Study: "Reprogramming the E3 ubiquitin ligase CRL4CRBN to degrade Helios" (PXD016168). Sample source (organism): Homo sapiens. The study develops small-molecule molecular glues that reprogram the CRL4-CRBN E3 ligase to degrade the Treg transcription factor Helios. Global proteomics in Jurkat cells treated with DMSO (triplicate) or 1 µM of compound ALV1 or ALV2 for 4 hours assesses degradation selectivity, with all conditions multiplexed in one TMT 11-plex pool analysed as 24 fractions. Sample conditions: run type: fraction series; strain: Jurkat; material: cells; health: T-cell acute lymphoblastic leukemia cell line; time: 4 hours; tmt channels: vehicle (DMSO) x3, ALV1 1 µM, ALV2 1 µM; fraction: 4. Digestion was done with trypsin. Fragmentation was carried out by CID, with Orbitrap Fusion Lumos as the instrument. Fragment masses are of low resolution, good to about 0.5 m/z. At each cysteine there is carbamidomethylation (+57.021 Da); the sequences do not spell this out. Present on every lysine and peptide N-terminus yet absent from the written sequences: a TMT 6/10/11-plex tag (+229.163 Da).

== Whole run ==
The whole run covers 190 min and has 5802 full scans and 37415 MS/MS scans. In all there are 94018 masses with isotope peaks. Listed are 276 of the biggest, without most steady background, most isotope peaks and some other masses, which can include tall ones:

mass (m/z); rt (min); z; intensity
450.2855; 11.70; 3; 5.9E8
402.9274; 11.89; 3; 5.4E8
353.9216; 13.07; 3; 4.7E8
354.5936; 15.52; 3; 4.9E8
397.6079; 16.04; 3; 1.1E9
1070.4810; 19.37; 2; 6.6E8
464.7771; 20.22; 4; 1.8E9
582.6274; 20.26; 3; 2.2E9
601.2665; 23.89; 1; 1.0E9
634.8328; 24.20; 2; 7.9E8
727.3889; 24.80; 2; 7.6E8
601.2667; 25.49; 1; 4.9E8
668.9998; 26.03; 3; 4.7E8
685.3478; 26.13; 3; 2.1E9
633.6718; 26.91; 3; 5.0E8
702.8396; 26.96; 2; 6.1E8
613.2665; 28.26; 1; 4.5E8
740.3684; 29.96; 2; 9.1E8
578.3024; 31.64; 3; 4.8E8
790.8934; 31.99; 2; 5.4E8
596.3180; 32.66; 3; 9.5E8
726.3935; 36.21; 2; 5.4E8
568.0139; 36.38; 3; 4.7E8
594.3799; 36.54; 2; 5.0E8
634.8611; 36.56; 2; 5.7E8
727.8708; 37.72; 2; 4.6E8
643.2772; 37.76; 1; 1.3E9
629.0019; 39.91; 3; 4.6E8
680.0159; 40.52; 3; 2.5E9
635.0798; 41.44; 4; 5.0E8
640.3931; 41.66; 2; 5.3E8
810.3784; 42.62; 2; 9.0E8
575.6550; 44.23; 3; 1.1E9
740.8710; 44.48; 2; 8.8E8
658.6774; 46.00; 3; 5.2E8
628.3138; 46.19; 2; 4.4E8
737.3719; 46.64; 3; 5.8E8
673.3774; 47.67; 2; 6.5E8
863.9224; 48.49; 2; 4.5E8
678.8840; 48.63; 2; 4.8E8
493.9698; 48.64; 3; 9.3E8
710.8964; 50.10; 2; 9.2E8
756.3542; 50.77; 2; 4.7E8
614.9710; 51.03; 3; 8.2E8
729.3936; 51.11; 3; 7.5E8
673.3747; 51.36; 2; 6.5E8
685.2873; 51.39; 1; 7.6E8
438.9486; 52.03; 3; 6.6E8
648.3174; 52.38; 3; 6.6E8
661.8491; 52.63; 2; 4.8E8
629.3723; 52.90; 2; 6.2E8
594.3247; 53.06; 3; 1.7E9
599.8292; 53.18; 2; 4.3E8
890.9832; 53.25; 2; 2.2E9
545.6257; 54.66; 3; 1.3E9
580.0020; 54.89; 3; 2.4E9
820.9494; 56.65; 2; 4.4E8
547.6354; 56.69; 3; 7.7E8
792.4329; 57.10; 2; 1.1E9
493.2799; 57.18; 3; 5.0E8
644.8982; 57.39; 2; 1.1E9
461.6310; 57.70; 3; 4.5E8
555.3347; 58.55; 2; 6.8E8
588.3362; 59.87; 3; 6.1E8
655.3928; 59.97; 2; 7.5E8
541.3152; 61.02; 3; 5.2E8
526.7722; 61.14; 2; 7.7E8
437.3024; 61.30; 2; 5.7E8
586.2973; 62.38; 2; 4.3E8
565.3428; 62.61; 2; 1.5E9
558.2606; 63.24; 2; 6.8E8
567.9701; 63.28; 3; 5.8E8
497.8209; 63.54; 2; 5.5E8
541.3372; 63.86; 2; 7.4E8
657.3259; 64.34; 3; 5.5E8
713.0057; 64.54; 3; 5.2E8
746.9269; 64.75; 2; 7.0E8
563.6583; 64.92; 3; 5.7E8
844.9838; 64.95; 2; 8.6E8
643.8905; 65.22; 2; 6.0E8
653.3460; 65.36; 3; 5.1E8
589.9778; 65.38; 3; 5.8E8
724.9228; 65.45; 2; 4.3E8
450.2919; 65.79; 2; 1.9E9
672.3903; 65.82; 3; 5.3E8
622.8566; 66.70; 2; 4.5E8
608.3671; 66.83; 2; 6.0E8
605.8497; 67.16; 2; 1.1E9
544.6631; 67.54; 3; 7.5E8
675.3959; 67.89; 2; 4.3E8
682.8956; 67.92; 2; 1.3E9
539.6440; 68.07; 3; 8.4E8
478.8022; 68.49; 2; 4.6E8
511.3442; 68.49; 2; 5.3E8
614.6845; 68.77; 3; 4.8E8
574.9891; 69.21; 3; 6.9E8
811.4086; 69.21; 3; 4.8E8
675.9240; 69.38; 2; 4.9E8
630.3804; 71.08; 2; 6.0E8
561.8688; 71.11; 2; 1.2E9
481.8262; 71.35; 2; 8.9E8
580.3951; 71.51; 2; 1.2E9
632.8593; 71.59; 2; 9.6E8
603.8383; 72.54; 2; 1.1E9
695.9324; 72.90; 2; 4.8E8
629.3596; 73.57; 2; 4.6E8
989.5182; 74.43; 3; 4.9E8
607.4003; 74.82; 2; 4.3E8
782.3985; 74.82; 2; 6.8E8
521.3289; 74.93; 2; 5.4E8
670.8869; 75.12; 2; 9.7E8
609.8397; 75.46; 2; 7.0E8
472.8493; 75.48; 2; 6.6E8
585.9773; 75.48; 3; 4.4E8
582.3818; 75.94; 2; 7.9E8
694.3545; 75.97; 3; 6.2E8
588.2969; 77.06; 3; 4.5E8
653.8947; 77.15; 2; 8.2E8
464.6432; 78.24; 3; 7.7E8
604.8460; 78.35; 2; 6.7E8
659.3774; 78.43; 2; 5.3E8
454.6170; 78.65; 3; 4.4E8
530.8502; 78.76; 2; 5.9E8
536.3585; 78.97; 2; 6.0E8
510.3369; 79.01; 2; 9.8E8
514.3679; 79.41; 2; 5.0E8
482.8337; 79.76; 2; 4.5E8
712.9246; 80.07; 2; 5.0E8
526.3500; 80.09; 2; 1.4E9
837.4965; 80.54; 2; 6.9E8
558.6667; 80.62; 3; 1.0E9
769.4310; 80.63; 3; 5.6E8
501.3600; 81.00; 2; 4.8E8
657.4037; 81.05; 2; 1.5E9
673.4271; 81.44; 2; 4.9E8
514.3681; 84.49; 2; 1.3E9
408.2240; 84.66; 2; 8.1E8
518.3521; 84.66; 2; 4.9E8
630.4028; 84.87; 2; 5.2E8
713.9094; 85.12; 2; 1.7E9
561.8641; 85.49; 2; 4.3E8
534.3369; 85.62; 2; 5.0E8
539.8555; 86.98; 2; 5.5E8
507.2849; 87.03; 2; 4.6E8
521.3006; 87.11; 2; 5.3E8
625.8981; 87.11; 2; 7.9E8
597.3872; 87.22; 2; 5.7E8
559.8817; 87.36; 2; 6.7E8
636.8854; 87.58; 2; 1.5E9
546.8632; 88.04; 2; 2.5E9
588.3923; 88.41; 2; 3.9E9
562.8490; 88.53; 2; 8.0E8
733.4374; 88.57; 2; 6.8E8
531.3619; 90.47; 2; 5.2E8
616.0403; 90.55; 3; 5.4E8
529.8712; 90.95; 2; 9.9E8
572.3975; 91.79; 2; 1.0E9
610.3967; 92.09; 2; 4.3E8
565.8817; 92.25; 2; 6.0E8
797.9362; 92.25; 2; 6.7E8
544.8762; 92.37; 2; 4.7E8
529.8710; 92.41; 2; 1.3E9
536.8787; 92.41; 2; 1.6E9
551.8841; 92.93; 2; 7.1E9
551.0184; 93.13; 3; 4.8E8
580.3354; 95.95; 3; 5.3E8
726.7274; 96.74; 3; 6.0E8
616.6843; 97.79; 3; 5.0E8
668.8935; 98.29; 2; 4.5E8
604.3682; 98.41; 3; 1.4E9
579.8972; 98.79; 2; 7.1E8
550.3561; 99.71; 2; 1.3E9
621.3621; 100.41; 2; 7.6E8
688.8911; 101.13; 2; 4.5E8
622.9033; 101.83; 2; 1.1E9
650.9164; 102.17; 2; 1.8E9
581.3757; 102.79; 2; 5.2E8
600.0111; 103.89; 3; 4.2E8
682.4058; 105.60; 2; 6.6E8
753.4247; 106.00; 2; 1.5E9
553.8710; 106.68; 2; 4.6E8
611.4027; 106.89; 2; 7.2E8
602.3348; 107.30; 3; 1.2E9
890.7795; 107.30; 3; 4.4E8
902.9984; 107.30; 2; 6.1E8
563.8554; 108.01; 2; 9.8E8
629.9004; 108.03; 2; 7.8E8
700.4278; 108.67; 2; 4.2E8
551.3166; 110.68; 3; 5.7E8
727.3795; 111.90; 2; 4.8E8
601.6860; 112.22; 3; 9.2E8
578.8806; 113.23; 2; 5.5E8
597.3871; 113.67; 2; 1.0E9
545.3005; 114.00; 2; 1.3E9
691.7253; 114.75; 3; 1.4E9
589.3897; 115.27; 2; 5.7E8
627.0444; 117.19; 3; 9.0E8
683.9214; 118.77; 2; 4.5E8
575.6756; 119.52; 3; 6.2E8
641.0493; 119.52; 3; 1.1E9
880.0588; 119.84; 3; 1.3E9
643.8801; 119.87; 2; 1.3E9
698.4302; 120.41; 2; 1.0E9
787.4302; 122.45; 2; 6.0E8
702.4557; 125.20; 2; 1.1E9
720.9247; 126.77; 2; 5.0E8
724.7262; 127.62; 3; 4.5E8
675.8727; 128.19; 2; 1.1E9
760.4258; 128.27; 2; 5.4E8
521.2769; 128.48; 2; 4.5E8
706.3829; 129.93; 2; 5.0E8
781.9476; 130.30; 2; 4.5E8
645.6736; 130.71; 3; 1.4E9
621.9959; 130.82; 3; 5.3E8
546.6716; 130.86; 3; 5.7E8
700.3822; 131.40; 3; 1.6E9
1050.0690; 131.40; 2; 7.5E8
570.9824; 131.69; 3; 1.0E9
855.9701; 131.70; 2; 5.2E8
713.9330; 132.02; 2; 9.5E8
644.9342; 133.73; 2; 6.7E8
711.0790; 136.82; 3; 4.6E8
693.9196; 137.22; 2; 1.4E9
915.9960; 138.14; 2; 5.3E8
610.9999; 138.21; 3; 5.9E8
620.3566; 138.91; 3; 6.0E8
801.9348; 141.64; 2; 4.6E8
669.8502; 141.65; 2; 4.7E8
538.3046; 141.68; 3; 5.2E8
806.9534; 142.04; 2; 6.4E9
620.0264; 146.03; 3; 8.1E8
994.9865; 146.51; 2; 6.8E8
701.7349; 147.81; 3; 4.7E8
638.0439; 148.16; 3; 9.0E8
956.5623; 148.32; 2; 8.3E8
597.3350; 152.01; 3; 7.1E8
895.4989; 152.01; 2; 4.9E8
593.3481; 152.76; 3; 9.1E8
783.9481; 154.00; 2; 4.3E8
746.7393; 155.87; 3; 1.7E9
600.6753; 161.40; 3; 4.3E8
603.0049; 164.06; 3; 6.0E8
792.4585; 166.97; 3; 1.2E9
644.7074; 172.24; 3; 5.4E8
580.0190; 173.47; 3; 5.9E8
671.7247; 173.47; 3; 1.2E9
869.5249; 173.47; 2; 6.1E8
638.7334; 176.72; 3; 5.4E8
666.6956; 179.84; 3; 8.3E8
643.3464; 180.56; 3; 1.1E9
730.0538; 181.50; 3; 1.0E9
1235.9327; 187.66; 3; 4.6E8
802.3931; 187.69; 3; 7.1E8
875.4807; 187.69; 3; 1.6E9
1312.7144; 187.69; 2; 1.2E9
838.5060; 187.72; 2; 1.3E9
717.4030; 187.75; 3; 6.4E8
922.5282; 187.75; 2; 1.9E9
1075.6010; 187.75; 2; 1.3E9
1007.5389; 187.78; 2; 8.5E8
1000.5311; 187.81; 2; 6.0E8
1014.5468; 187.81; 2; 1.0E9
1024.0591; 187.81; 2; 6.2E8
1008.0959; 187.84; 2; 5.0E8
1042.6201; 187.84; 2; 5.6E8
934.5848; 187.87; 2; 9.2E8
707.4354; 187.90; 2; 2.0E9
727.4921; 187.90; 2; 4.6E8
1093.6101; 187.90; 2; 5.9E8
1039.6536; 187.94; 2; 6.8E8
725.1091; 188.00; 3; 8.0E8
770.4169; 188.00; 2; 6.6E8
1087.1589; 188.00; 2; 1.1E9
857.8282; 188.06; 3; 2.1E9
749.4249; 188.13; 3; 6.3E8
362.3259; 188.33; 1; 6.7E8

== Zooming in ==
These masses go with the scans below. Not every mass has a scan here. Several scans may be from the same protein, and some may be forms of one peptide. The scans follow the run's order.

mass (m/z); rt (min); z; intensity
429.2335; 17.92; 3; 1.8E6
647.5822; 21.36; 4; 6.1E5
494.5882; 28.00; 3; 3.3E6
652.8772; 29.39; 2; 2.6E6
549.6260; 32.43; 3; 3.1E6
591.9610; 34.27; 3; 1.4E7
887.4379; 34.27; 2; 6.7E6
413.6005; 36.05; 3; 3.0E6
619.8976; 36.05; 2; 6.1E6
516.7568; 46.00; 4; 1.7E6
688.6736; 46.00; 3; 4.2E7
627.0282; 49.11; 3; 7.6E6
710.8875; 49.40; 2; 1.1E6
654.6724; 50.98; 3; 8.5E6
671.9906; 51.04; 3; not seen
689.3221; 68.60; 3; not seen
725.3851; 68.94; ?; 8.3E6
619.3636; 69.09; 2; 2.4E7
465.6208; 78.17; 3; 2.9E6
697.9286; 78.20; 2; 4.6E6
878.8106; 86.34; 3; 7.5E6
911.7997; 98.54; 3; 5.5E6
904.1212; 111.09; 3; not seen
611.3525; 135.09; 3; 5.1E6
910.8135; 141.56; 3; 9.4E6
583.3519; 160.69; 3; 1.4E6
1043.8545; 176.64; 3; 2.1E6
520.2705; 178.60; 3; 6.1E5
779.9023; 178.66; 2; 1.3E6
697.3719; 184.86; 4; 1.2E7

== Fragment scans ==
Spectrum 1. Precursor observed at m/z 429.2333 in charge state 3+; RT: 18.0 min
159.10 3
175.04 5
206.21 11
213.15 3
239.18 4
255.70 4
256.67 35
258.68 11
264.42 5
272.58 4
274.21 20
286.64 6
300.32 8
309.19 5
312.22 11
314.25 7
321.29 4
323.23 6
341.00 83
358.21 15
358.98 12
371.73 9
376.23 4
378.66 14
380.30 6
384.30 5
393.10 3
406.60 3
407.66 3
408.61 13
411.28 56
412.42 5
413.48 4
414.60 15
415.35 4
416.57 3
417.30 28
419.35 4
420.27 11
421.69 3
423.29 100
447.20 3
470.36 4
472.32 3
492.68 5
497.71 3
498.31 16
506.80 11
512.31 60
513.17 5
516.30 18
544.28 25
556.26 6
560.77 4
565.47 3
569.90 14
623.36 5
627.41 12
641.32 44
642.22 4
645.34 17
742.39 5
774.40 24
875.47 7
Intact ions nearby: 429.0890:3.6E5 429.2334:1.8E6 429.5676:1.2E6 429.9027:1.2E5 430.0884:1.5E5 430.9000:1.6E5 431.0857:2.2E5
Matches:
1) QWTETHVR [99%]
Source protein: Protein C-ets-1 (ETS1, P14921)
Interpreted peaks: y1 at 175.04; y2 at 274.21; y3 at 411.28; y3^2 at 206.21; y4 at 512.31; y4^2 at 256.67; y5 at 641.32; y5^2 at 321.29; y6 at 742.39; y6^2 at 371.73; b1 at 358.21; b2 at 544.28; b3 at 645.34; b4 at 774.40; b5 at 875.47; b6^2 at 506.80; b7^2 at 556.26; y5-H2O at 623.36; y5-H2O^2 at 312.22; b3-H2O at 627.41; b4-H2O^2 at 378.66; a2 at 516.30; precursor-H2O^3 at 423.29; immonium W at 159.10; y3 M+1 at 412.42; y4 M+1 at 513.17; y5 M+1 at 642.22

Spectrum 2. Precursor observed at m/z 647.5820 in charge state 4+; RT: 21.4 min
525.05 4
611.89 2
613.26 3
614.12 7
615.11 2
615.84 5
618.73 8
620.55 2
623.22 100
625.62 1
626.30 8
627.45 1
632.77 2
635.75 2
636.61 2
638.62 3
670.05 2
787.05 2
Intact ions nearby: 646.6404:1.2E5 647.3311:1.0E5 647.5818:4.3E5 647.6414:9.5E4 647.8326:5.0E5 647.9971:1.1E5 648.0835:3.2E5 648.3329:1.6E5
Matches:
1) S(+79.97)GTASGGSTPHLGGPGPGRPSSK [25%]
2) SGTASGGST(+79.97)PHLGGPGPGRPSSK [15%]
3) SGTAS(+79.97)GGSTPHLGGPGPGRPSSK [10%]
4) SGTASGGS(+79.97)TPHLGGPGPGRPSSK [10%]
The peaks do not settle the modification site.
Source protein: B-cell lymphoma/leukemia 11B (BCL11B, Q9C0K0), if the peptide is right
Interpreted peaks for the first candidate: y11^2 at 613.26; b4 at 626.30; precursor-H3PO4^4 at 623.22; b4 M+1 at 627.45

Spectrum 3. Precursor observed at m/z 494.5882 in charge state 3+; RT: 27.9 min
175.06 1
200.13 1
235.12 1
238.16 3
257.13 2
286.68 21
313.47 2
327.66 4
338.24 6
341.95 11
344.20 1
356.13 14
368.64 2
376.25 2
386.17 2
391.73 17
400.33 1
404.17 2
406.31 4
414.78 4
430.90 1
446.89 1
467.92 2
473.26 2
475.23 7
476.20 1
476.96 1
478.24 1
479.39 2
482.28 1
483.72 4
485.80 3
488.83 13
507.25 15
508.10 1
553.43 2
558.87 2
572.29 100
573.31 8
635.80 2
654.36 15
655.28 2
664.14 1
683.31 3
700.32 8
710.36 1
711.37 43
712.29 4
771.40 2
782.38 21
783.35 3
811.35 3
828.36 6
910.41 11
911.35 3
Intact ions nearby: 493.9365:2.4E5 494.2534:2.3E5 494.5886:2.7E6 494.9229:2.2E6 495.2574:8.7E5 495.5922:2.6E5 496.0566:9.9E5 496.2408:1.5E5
Matches:
1) NYFGAQPHYR [99%]
Source protein: Centrosomal protein of 57 kDa (CEP57, Q86XR8)
Interpreted peaks: y2 at 338.24; y3 at 475.23; y3^2 at 238.16; y4 at 572.29; y4^2 at 286.68; y5 at 700.32; y6 at 771.40; y7 at 828.36; y7^2 at 414.78; b2 at 507.25; b3 at 654.36; b4 at 711.37; b4^2 at 356.13; b5 at 782.38; b5^2 at 391.73; b6 at 910.41; y7-NH3 at 811.35; y3 M+1 at 476.20; b2 M+1 at 508.10; y4 M+1 at 573.31; b3 M+1 at 655.28; b4 M+1 at 712.29; b5 M+1 at 783.35; b6 M+1 at 911.35

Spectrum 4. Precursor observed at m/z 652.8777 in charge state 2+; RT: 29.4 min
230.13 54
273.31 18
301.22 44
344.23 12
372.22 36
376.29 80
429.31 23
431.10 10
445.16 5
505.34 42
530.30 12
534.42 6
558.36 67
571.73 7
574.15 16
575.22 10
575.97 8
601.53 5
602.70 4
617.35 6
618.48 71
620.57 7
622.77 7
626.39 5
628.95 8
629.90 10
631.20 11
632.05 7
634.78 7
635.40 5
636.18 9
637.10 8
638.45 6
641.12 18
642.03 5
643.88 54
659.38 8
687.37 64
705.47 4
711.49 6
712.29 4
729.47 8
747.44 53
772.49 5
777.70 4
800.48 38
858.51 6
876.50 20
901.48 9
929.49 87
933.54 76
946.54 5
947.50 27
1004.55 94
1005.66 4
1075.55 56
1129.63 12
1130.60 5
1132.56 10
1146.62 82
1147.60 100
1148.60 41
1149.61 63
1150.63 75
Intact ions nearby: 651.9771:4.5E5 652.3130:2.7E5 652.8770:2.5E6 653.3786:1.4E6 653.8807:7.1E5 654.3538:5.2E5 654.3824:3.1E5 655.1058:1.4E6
Matches:
1) AAGEELEK [99%]
Source protein: Mediator of RNA polymerase II transcription subunit 12 (MED12, Q93074) (or a close relative)
Interpreted peaks: y1 at 376.29; y2 at 505.34; y3 at 618.48; y4 at 747.44; y5 at 876.50; y6 at 933.54; y7 at 1004.55; b1 at 301.22; b2 at 372.22; b3 at 429.31; b4 at 558.36; b5 at 687.37; b6 at 800.48; b7 at 929.49; y3-NH3 at 601.53; y4-H2O at 729.47; y5-H2O at 858.51; a1 at 273.31; a2 at 344.23; a4 at 530.30; a5 at 659.38; a6 at 772.49; a7 at 901.48; precursor-H2O^2 at 643.88; y7 M+1 at 1005.66

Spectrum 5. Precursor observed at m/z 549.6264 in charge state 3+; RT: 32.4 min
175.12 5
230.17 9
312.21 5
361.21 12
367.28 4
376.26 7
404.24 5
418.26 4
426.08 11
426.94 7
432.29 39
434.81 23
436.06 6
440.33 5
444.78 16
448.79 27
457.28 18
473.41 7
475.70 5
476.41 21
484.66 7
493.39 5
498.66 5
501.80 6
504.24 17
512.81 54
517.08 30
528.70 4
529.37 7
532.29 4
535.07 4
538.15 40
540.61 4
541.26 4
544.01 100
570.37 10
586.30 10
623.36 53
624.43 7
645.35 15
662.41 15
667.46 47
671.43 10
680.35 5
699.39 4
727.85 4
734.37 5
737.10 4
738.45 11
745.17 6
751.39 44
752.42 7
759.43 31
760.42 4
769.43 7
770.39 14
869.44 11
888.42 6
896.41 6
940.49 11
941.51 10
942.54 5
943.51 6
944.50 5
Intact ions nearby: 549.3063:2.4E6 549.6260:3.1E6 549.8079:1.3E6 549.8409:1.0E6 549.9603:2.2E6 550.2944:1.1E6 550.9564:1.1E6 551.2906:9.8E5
Matches:
1) GMVQNHQFSTLR [99%]
Source protein: A-kinase anchor protein 17A (AKAP17A, Q02040)
Interpreted peaks: y1 at 175.12; y4 at 476.41; y5 at 623.36; y5^2 at 312.21; y6 at 751.39; y6^2 at 376.26; y7 at 888.42; y7^2 at 444.78; y8^2 at 501.80; b2 at 418.26; b4 at 645.35; b5 at 759.43; b6 at 896.41; b6^2 at 448.79; b7^2 at 512.81; b8^2 at 586.30; b10^2 at 680.35; b11^2 at 737.10; y6-NH3 at 734.37; b10-H2O^2 at 671.43; b7-NH3^2 or b7-H2O^2 at 504.24; precursor-H2O^3 at 544.01; y5 M+1 at 624.43; y6 M+1 at 752.42; b5 M+1 at 760.42

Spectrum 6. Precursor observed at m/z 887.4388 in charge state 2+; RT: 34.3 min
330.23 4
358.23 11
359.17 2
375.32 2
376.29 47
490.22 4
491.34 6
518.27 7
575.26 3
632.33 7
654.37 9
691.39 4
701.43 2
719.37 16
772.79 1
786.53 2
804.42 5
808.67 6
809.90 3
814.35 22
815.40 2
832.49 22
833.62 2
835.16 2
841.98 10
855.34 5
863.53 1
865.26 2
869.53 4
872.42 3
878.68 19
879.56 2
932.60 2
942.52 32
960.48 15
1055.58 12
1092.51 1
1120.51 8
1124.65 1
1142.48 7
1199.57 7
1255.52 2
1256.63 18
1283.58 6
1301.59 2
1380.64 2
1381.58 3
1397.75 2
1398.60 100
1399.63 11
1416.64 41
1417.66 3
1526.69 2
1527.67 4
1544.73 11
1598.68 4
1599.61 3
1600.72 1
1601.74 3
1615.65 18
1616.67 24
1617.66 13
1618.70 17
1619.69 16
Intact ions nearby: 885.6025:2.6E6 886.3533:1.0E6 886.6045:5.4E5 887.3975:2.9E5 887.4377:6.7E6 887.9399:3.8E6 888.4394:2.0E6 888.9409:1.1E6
Matches:
1) QCGGSLGACYDK [99%]
Source protein: B-cell lymphoma/leukemia 11B (BCL11B, Q9C0K0)
Interpreted peaks: y1 at 376.29; y2 at 491.34; y3 at 654.37; y4 at 814.35; y6 at 942.52; y7 at 1055.58; y8 at 1142.48; y9 at 1199.57; y10 at 1256.63; y11 at 1416.64; b1 at 358.23; b2 at 518.27; b3 at 575.26; b4 at 632.33; b5 at 719.37; b6 at 832.49; b8 at 960.48; b9 at 1120.51; b10 at 1283.58; b11 at 1398.60; b7-NH3 at 872.42; b11-H2O at 1380.64; b11-NH3 at 1381.58; a1 at 330.23; a2 at 490.22; a5 at 691.39; a6 at 804.42; a10 at 1255.52; precursor-H2O^2 at 878.68; b6 M+1 at 833.62; y11 M+1 at 1417.66

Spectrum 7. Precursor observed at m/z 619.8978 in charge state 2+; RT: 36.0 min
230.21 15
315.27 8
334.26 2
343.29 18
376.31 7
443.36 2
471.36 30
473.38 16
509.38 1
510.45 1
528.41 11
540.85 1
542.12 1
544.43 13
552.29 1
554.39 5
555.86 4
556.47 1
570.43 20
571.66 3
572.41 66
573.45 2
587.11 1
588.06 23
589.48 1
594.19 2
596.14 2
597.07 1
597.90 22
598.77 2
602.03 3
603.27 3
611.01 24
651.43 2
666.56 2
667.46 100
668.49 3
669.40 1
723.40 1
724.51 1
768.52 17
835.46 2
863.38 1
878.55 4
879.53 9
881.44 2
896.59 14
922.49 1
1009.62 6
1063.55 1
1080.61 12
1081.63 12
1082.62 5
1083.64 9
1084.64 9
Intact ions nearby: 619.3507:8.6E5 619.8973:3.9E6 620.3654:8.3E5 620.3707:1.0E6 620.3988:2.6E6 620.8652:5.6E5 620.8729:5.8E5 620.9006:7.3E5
Matches:
1) IQTPPPK [99%]
Source protein: Protein PRRC2A (PRRC2A, P48634)
Interpreted peaks: y1 at 376.31; y2 at 473.38; y3 at 570.43; y4 at 667.46; y5 at 768.52; y6 at 896.59; b1 at 343.29; b2 at 471.36; b3 at 572.41; y6-H2O at 878.55; y6-NH3 at 879.53; b3-H2O at 554.39; a1 at 315.27; a3 at 544.43; precursor-H2O^2 at 611.01; b3 M+1 at 573.45; y4 M+1 at 668.49

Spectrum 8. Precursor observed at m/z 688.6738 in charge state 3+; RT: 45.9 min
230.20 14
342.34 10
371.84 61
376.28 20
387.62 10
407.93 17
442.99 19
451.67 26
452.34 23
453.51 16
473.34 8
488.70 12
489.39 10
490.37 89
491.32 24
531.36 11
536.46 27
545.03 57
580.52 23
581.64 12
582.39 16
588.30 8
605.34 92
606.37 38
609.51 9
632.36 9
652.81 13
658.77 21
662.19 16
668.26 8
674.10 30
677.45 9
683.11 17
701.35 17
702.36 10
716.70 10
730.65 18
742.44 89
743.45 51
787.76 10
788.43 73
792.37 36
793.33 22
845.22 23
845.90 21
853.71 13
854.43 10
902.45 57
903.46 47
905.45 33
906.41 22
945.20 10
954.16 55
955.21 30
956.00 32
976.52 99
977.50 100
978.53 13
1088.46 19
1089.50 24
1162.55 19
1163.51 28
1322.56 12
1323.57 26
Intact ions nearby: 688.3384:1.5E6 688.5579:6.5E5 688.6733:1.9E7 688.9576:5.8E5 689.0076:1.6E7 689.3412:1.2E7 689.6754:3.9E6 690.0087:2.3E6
Matches:
1) ETATCLAWCHDNK [99%]
Source protein: E3 ubiquitin-protein transferase MAEA (MAEA, Q7L5Y9)
Interpreted peaks: y1 at 376.28; y2 at 490.37; y3 at 605.34; y4 at 742.44; y4^2 at 371.84; y5 at 902.45; y6 at 1088.46; y6^2 at 545.03; y7^2 at 580.52; y9^2 at 716.70; y12^2 at 853.71; b3 at 531.36; b4 at 632.36; b5 at 792.37; b6 at 905.45; b7 at 976.52; b7^2 at 488.70; b8 at 1162.55; b9 at 1322.56; b10^2 at 730.65; b11^2 at 787.76; y2-NH3 at 473.34; y3-NH3 at 588.30; b9-H2O^2 at 652.81; y2 M+1 at 491.32; y3 M+1 at 606.37; y4 M+1 at 743.45; b5 M+1 at 793.33; b6 M+1 at 906.41

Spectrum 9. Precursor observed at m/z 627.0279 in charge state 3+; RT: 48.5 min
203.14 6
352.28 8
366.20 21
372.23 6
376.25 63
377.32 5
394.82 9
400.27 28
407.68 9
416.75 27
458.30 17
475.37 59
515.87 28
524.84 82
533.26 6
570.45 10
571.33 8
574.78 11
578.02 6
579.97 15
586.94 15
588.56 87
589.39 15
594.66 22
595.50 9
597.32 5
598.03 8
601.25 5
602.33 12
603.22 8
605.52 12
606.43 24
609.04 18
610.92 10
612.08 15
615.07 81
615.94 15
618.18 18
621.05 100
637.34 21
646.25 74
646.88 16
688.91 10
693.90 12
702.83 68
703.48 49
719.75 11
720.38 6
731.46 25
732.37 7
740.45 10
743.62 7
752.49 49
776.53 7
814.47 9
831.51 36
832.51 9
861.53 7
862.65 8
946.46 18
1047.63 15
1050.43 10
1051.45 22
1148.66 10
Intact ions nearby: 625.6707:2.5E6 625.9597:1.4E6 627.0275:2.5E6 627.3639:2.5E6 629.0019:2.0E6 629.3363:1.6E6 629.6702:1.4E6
Matches:
1) GLPPHTTDQDLVK [99%]
Source protein: RNA-binding motif, single-stranded-interacting protein 1 (RBMS1, P29558)
Interpreted peaks: y1 at 376.25; y2 at 475.37; y3 at 588.56; y4 at 703.48; y4^2 at 352.28; y5 at 831.51; y6 at 946.46; y7 at 1047.63; y8 at 1148.66; y8^2 at 574.78; y11^2 at 740.45; b2 at 400.27; b5 at 731.46; b5^2 at 366.20; b6^2 at 416.75; b10^2 at 646.25; b11^2 at 702.83; b12^2 at 752.49; y3-H2O at 570.45; b9-H2O^2 at 579.97; b10-H2O^2 at 637.34; b11-H2O^2 at 693.90; b12-H2O^2 at 743.62; a2 at 372.23; y2-NH3 or b7-H2O^2 at 458.30; y5-NH3 or b6-H2O at 814.47; precursor-H2O^3 at 621.05; y1 M+1 at 377.32; y3 M+1 at 589.39; b5 M+1 at 732.37

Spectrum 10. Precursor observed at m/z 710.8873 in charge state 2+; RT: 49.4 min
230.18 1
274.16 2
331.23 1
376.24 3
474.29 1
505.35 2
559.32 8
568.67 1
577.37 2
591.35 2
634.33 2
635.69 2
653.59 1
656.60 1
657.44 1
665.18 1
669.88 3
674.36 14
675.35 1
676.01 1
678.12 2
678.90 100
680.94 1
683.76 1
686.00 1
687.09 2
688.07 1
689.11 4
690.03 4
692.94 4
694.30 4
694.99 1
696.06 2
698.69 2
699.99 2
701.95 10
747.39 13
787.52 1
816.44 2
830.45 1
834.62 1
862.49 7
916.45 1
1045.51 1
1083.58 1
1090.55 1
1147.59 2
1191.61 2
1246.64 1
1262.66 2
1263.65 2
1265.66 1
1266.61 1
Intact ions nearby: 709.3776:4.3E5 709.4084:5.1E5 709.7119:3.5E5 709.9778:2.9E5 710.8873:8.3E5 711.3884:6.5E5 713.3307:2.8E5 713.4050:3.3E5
Matches:
1) EM(+15.99)ENIIATVR [65%]
Source protein: Activating signal cointegrator 1 complex subunit 3 (ASCC3, Q8N3C0), if the peptide is right
Interpreted peaks: y5 at 559.32; b5 at 862.49; precursor-H2O^2 at 701.95

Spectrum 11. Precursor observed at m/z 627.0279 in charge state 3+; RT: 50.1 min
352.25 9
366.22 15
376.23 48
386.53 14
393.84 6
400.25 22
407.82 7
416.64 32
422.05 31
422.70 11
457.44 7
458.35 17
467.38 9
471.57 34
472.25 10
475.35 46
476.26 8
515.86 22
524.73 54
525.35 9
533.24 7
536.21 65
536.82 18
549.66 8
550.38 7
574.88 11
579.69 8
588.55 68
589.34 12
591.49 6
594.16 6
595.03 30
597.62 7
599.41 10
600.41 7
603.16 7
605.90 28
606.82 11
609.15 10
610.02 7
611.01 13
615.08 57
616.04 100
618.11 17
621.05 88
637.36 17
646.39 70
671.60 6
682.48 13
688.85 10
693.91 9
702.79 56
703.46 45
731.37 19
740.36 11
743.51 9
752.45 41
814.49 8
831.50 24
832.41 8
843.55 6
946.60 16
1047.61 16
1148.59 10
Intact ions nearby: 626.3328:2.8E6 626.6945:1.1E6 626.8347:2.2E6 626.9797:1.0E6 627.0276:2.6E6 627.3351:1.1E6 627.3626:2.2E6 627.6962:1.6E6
The same precursor as scan 9, but 2 min later. Shared peaks include scan 9's y4, y4^2, y5, y6, y7, y8, y8^2 and y11^2.
Matches:
1) GLPPHTTDQDLVK [99%]
Source protein: RNA-binding motif, single-stranded-interacting protein 1 (RBMS1, P29558)
Interpreted peaks: y1 at 376.23; y2 at 475.35; y3 at 588.55; y4 at 703.46; y4^2 at 352.25; y5 at 831.50; y6 at 946.60; y7 at 1047.61; y8 at 1148.59; y8^2 at 574.88; y11^2 at 740.36; b2 at 400.25; b5^2 at 366.22; b6^2 at 416.64; b7^2 at 467.38; b10^2 at 646.39; b11^2 at 702.79; b12^2 at 752.45; y2-H2O at 457.44; b6-H2O^2 at 407.82; b10-H2O^2 at 637.36; b11-H2O^2 at 693.91; b12-H2O^2 at 743.51; y2-NH3 or b7-H2O^2 at 458.35; b8^2 or y7^2 at 524.73; b5 or y11-H2O^2 at 731.37; y5-NH3 or b6-H2O at 814.49; precursor-H2O^3 at 621.05; y2 M+1 at 476.26

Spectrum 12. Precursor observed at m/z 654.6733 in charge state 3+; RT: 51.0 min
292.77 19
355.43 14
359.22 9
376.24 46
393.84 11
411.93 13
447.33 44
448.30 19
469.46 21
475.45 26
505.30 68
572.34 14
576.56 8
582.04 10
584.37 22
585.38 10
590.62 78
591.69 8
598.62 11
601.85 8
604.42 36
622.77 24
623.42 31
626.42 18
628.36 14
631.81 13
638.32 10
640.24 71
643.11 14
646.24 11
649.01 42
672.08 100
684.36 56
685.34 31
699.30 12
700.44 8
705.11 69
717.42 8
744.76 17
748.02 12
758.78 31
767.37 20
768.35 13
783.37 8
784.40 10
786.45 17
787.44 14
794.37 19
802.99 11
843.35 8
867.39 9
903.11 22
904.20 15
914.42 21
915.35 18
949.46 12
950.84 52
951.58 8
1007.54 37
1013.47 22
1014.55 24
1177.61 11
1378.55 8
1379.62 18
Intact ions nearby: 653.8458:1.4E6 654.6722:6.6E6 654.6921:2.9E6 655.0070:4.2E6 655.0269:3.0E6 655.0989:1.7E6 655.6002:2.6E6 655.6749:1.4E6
Matches:
1) TYGSEFVYSDHAK [99%]
Source protein: DnaJ homolog subfamily C member 13 (DNAJC13, O75165)
Interpreted peaks: y1 at 376.24; y2 at 447.33; y3 at 584.37; y3^2 at 292.77; y4 at 699.30; y5 at 786.45; y6 at 949.46; y6^2 at 475.45; y8^2 at 598.62; b4 at 638.32; b5 at 767.37; b6 at 914.42; b7 at 1013.47; b10 at 1378.55; b11^2 at 758.78; y1-NH3 at 359.22; y8-H2O at 1177.61; b9-H2O^2 at 623.42; precursor-H2O^3 at 649.01; y3 M+1 at 585.38

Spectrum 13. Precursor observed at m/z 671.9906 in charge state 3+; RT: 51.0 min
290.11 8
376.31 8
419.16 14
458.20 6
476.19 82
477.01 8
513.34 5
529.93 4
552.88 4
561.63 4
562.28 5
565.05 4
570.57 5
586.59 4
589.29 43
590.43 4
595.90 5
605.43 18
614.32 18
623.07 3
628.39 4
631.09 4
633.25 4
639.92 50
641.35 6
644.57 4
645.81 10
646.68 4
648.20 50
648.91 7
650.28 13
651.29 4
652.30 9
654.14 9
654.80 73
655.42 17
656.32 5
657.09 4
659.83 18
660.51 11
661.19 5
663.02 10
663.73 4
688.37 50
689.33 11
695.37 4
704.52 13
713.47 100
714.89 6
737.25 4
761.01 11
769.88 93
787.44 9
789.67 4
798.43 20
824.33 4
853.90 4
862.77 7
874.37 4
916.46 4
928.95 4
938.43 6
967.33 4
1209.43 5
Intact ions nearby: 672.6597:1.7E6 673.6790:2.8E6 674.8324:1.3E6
Matches:
1) GFSESSNSDSVVIGEDR [99%]
Source protein: Zinc finger protein 407 (ZNF407, Q9C0G0)
Interpreted peaks: y2 at 290.11; y3 at 419.16; y4 at 476.19; y5 at 589.29; y6 at 688.37; y7 at 787.44; y8 at 874.37; y11^2 at 595.90; b4 at 650.28; b5 at 737.25; b6 at 824.33; b7 at 938.43; b8^2 at 513.34; b10^2 at 614.32; b12^2 at 713.47; b13^2 at 769.88; b14^2 at 798.43; y4-H2O at 458.20; b10-H2O^2 at 605.43; b11-H2O^2 at 654.80; b12-H2O^2 at 704.52; b13-H2O^2 at 761.01; b15-H2O^2 at 853.90; y4 M+1 at 477.01; y5 M+1 at 590.43; b4 M+1 at 651.29; y6 M+1 at 689.33

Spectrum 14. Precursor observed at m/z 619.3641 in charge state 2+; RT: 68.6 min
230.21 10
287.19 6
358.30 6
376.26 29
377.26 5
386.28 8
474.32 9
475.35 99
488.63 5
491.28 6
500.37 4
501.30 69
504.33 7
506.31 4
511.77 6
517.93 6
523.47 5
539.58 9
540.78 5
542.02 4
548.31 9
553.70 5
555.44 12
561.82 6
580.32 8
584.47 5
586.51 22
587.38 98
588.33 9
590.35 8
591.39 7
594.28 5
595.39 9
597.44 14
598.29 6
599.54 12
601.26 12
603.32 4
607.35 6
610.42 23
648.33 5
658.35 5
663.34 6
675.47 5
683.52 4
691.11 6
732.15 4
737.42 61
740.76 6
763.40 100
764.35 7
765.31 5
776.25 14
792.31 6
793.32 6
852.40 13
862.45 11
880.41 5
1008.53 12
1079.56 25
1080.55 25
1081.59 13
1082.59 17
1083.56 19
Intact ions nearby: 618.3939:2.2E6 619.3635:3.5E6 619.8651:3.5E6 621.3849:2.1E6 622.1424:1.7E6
Matches:
1) GVDFDVK [99%]
Source protein: Peregrin (BRPF1, P55201)
Interpreted peaks: y1 at 376.26; y2 at 475.35; y3 at 590.35; y4 at 737.42; y5 at 852.40; b1 at 287.19; b2 at 386.28; b3 at 501.30; b4 at 648.33; b5 at 763.40; b6 at 862.45; precursor-H2O^2 at 610.42; y1 M+1 at 377.26; b5 M+1 at 764.35

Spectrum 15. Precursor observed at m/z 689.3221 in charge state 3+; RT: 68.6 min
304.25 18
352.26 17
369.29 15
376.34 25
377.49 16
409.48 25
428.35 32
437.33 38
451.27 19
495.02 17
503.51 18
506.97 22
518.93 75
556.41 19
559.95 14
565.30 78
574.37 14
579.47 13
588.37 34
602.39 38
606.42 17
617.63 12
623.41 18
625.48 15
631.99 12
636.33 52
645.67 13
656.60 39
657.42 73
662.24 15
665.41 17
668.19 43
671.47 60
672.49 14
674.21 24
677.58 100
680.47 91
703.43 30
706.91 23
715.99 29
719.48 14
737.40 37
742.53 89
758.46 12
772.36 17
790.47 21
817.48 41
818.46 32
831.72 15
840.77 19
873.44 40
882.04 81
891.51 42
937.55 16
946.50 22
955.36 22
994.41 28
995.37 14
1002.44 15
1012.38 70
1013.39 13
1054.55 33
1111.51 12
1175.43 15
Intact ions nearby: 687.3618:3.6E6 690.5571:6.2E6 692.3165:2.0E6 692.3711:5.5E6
Matches: none found

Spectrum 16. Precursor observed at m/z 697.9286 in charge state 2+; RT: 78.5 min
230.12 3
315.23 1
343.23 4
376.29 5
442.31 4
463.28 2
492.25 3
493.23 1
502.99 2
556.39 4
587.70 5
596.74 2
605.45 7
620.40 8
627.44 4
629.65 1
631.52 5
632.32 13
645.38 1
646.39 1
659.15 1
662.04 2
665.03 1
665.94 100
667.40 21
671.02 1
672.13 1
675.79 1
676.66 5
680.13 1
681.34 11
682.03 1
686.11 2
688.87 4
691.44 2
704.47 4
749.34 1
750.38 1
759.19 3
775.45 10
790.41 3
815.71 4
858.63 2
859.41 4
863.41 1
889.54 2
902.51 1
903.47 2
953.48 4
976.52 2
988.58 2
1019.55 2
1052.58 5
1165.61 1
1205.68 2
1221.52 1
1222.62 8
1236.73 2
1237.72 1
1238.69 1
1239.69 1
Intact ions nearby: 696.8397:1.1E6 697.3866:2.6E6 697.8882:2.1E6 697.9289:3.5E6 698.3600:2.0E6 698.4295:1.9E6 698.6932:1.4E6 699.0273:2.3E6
Matches:
1) IVYVAPM(+15.99)K [99%]
Source protein: Activating signal cointegrator 1 complex subunit 3 (ASCC3, Q8N3C0)
Interpreted peaks: y1 at 376.29; y3 at 620.40; y4 at 691.44; y5 at 790.41; y6 at 953.48; y7 at 1052.58; b1 at 343.23; b2 at 442.31; b3 at 605.45; b4 at 704.47; b5 at 775.45; b7 at 1019.55; precursor-H2O^2 at 688.87

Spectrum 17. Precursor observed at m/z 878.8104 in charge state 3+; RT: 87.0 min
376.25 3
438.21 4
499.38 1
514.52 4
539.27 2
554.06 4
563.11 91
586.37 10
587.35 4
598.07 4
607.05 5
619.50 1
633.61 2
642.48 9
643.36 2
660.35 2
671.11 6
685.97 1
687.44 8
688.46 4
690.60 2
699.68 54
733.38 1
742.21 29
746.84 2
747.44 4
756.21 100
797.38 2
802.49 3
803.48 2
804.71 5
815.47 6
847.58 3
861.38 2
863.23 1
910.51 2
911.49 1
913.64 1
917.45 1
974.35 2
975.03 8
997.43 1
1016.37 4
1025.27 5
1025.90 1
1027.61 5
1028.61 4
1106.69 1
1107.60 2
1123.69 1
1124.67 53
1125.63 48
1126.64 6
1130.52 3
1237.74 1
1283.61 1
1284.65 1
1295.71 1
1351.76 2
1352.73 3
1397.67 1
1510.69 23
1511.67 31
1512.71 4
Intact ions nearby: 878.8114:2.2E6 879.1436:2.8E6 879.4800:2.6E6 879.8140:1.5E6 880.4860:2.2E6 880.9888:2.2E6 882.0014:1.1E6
Matches:
1) DLSDHLSSQAGGLPPQDTPIK [99%]
Source protein: TRAF3-interacting JNK-activating modulator (TRAF3IP3, Q9Y228)
Interpreted peaks: y1 at 376.25; y3 at 586.37; y4 at 687.44; y5 at 802.49; y7 at 1027.61; y7^2 at 514.52; y8 at 1124.67; y8^2 at 563.11; y11 at 1351.76; b4 at 660.35; b5 at 797.38; b6 at 910.51; b10 at 1283.61; b10^2 at 642.48; b11^2 at 671.11; b12 at 1397.67; b12^2 at 699.68; b13 at 1510.69; b13^2 at 756.21; b18^2 at 1025.27; b20^2 at 1130.52; b13-H2O^2 at 746.84; y3 M+1 at 587.35; y4 M+1 at 688.46; y5 M+1 at 803.48; b6 M+1 at 911.49; y7 M+1 at 1028.61; y8 M+1 at 1125.63; b10 M+1 at 1284.65

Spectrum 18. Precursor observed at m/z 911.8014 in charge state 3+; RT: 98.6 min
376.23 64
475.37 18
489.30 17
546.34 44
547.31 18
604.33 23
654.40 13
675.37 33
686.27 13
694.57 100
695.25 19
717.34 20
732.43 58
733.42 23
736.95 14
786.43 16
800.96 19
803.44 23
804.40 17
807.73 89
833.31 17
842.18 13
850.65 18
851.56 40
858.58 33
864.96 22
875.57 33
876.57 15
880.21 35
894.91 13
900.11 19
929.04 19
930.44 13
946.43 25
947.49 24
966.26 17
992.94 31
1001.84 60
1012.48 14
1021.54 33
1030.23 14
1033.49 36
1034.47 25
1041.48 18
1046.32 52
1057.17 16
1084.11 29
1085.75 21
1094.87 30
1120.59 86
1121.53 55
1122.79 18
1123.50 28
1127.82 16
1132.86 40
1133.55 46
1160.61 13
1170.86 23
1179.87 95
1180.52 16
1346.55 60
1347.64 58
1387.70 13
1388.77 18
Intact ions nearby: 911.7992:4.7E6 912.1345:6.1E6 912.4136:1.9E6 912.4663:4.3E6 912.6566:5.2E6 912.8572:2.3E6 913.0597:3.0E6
Matches:
1) SDDGLSAASSPEPGTSELAGEGLK [99%]
Source protein: B-cell lymphoma/leukemia 11B (BCL11B, Q9C0K0)
Interpreted peaks: y1 at 376.23; y2 at 489.30; y3 at 546.34; y4 at 675.37; y5 at 732.43; y6 at 803.44; y12 at 1387.70; y12^2 at 694.57; y14^2 at 807.73; y16^2 at 894.91; y17^2 at 930.44; b4 at 604.33; b5 at 717.34; b8 at 946.43; b9 at 1033.49; b10 at 1120.59; b12 at 1346.55; b18^2 at 966.26; b19^2 at 1001.84; b20^2 at 1030.23; b21^2 at 1094.87; b22^2 at 1123.50; b23^2 at 1179.87; y6-NH3 or b6-H2O at 786.43; y5 M+1 at 733.42; b9 M+1 at 1034.47; b10 M+1 at 1121.53; b12 M+1 at 1347.64

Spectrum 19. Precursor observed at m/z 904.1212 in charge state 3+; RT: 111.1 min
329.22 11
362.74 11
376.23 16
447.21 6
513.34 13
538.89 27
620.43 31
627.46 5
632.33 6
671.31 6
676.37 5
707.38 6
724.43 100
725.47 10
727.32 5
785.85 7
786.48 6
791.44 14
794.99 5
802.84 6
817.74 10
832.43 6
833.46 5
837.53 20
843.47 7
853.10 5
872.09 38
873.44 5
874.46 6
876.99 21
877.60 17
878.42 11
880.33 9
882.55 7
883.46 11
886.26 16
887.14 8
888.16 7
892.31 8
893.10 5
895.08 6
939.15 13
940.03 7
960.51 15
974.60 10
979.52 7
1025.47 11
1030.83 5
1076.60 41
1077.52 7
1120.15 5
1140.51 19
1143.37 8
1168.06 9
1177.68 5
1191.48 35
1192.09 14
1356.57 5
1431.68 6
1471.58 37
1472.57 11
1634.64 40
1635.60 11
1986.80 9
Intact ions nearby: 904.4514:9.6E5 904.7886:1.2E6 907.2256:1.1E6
Matches:
1) VPSYDSFDSEDYPAALPNHK [99%]
Source protein: Protein C-ets-1 (ETS1, P14921)
Interpreted peaks: y1 at 376.23; y3 at 627.46; y4 at 724.43; y4^2 at 362.74; y5 at 837.53; y7 at 979.52; y8 at 1076.60; y8^2 at 538.89; y9^2 at 620.43; y12^2 at 785.85; y13^2 at 843.47; y15^2 at 960.51; y18^2 at 1143.37; y19^2 at 1191.48; y19^3 at 794.99; b1 at 329.22; b4 at 676.37; b5 at 791.44; b7 at 1025.47; b8 at 1140.51; b10 at 1356.57; b11 at 1471.58; b12 at 1634.64; b12^2 at 817.74; b16 at 1986.80; b19^2 at 1168.06; y4-NH3 at 707.38; y2 or b3 at 513.34; y4 M+1 at 725.47; y8 M+1 at 1077.52; b11 M+1 at 1472.57; b12 M+1 at 1635.60

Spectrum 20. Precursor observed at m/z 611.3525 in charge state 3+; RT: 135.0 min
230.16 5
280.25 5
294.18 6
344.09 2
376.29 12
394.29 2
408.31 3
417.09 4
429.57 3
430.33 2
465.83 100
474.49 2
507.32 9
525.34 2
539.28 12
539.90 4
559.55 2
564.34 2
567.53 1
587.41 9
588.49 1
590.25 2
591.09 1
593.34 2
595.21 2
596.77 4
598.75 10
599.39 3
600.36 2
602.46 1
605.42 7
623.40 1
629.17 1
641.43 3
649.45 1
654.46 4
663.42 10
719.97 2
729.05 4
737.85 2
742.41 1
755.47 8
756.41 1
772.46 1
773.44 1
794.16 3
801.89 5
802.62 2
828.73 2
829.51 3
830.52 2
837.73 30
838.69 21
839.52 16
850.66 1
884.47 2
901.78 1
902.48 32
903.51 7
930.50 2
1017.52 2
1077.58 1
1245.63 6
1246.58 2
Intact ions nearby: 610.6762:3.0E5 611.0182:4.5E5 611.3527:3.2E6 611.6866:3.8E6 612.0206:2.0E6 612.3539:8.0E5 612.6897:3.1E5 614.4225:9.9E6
Matches:
1) KPMDFFTMK [99%]
Source protein: Peregrin (BRPF1, P55201)
Interpreted peaks: y1 at 376.29; y2 at 507.32; y4 at 755.47; y5 at 902.48; y6 at 1017.52; y8 at 1245.63; b1 at 587.41; b1^2 at 294.18; b3^2 at 408.31; b4 at 930.50; b4^2 at 465.83; b5 at 1077.58; b5^2 at 539.28; b7^2 at 663.42; b8^2 at 729.05; b7-H2O^2 at 654.46; precursor-H2O^3 at 605.42; b1 M+1 at 588.49; y4 M+1 at 756.41; y5 M+1 at 903.51; y8 M+1 at 1246.58

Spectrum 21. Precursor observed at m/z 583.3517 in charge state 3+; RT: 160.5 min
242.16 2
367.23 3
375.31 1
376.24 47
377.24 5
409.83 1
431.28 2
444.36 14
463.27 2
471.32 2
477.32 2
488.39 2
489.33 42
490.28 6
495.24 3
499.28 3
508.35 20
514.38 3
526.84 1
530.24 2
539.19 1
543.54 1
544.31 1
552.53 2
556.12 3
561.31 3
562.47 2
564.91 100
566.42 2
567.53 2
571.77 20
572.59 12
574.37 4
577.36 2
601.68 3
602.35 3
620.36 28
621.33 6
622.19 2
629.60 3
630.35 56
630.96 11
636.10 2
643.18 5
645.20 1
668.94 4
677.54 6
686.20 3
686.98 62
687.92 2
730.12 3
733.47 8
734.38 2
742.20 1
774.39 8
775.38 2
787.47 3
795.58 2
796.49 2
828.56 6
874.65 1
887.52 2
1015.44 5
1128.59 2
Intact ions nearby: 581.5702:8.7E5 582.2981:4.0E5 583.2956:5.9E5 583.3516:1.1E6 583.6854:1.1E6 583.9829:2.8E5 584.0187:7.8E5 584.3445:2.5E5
Matches:
1) QSSLELQLMIK [99%]
Source protein: Mediator of RNA polymerase II transcription subunit 12 (MED12, Q93074)
Interpreted peaks: y1 at 376.24; y2 at 489.33; y3 at 620.36; y4 at 733.47; y4^2 at 367.23; y5^2 at 431.28; y7^2 at 552.53; b5 at 774.39; b6 at 887.52; b6^2 at 444.36; b7 at 1015.44; b7^2 at 508.35; b8 at 1128.59; b8^2 at 564.91; b9^2 at 630.35; b10^2 at 686.98; y3-H2O at 602.35; b7-H2O^2 at 499.28; y1 M+1 at 377.24; y2 M+1 at 490.28; y4 M+1 at 734.38; b5 M+1 at 775.38

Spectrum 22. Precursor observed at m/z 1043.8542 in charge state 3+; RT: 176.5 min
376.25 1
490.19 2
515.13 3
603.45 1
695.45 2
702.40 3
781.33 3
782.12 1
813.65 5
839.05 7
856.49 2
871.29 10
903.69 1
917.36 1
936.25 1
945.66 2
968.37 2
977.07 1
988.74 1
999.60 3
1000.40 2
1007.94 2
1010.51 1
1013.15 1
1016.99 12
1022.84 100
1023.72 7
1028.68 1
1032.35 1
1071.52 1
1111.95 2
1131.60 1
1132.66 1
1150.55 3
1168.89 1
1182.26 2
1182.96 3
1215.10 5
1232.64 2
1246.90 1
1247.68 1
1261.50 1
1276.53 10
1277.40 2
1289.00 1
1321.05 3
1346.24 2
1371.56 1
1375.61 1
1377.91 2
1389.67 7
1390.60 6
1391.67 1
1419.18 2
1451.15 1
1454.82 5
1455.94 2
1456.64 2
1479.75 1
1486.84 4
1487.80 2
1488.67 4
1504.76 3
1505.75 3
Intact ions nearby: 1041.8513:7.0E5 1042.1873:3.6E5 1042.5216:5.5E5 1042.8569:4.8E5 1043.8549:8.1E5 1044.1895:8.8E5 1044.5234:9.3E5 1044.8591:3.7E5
Matches:
1) SM(+15.99)DLSEYIIRGDDEEWNEVLNK [99%]
Source protein: RNA cytidine acetyltransferase (NAT10, Q9H0A0)
Interpreted peaks: y4 at 702.40; y6 at 945.66; y9 at 1389.67; y9^2 at 695.45; y10 at 1504.76; y12^2 at 839.05; y19^2 at 1276.53; b13^2 at 871.29; b21^2 at 1377.91; y10-H2O at 1486.84; y9 M+1 at 1390.60; y10-H2O M+1 at 1487.80; y10 M+1 at 1505.75

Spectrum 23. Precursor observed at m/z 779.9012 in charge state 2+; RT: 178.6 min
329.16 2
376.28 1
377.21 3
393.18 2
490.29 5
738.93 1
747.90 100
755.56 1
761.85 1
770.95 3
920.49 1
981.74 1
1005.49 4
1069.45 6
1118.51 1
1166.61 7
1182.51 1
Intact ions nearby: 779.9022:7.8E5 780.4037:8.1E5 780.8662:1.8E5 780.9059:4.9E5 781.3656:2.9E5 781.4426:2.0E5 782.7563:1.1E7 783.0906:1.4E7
Matches:
1) FLPSVFMDAM(+15.99)R [90%]
Source protein: DnaJ homolog subfamily C member 13 (DNAJC13, O75165)
Interpreted peaks: y3 at 393.18; y9 at 1069.45; b1 at 377.21; b2 at 490.29; b6 at 920.49; b8 at 1166.61; precursor-H2O^2 at 770.95

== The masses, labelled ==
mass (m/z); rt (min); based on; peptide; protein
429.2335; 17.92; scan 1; QWTETHVR; ETS1
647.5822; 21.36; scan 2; S(+79.97)GTASGGSTPHLGGPGPGRPSSK (only a guess); BCL11B, if the peptide is right
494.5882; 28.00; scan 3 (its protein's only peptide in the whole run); NYFGAQPHYR; CEP57 (rests on one peptide)
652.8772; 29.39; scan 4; AAGEELEK; MED12 (or a close relative)
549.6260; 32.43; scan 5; GMVQNHQFSTLR; AKAP17A
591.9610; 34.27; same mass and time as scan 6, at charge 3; QCGGSLGACYDK; BCL11B
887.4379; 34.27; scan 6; QCGGSLGACYDK; BCL11B
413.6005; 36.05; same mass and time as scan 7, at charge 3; IQTPPPK; PRRC2A
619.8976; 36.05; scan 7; IQTPPPK; PRRC2A
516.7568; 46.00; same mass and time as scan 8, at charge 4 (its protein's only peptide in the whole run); ETATCLAWCHDNK; MAEA (rests on one peptide)
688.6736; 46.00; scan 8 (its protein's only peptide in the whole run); ETATCLAWCHDNK; MAEA (rests on one peptide)
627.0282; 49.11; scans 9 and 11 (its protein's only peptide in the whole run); GLPPHTTDQDLVK; RBMS1 (rests on one peptide)
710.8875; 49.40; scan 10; EM(+15.99)ENIIATVR (uncertain); ASCC3, if the peptide is right
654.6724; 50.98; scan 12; TYGSEFVYSDHAK; DNAJC13
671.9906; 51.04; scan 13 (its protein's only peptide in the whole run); GFSESSNSDSVVIGEDR; ZNF407 (rests on one peptide)
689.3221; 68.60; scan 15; unknown; -
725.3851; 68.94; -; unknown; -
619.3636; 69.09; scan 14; GVDFDVK; BRPF1
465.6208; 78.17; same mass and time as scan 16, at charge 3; IVYVAPM(+15.99)K; ASCC3
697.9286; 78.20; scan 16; IVYVAPM(+15.99)K; ASCC3
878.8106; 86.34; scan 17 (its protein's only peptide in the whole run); DLSDHLSSQAGGLPPQDTPIK; TRAF3IP3 (rests on one peptide)
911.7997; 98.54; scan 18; SDDGLSAASSPEPGTSELAGEGLK; BCL11B
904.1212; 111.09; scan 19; VPSYDSFDSEDYPAALPNHK; ETS1
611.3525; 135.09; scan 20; KPMDFFTMK; BRPF1
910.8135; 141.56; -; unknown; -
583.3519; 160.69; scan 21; QSSLELQLMIK; MED12
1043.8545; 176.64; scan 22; SM(+15.99)DLSEYIIRGDDEEWNEVLNK; NAT10
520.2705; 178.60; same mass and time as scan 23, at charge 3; FLPSVFMDAM(+15.99)R; DNAJC13
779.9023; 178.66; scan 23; FLPSVFMDAM(+15.99)R; DNAJC13
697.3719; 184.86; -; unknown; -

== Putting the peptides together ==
- Scans 1 and 19: 2 peptides of Protein C-ets-1 (ETS1, P14921). These scans cover residues 71-78 and 280-299 of its 441 residues.
- Scans 4 and 21: 2 peptides of Mediator of RNA polymerase II transcription subunit 12 (MED12, Q93074). These scans cover residues 1358-1368 and 1446-1453 of its 2177 residues. 1 of the peptides could also come from a close relative.
- Scans 6 and 18: 2 peptides of B-cell lymphoma/leukemia 11B (BCL11B, Q9C0K0). These scans cover residues 80-91 and 488-511 of its 894 residues. Scan 2 may belong here too.
- Scans 12 and 23: 2 peptides of DnaJ homolog subfamily C member 13 (DNAJC13, O75165). These scans cover residues 1672-1684 and 1899-1909 of its 2243 residues.
- Scans 14 and 20: 2 peptides of Peregrin (BRPF1, P55201). These scans cover residues 2-8 and 671-679 of its 1214 residues.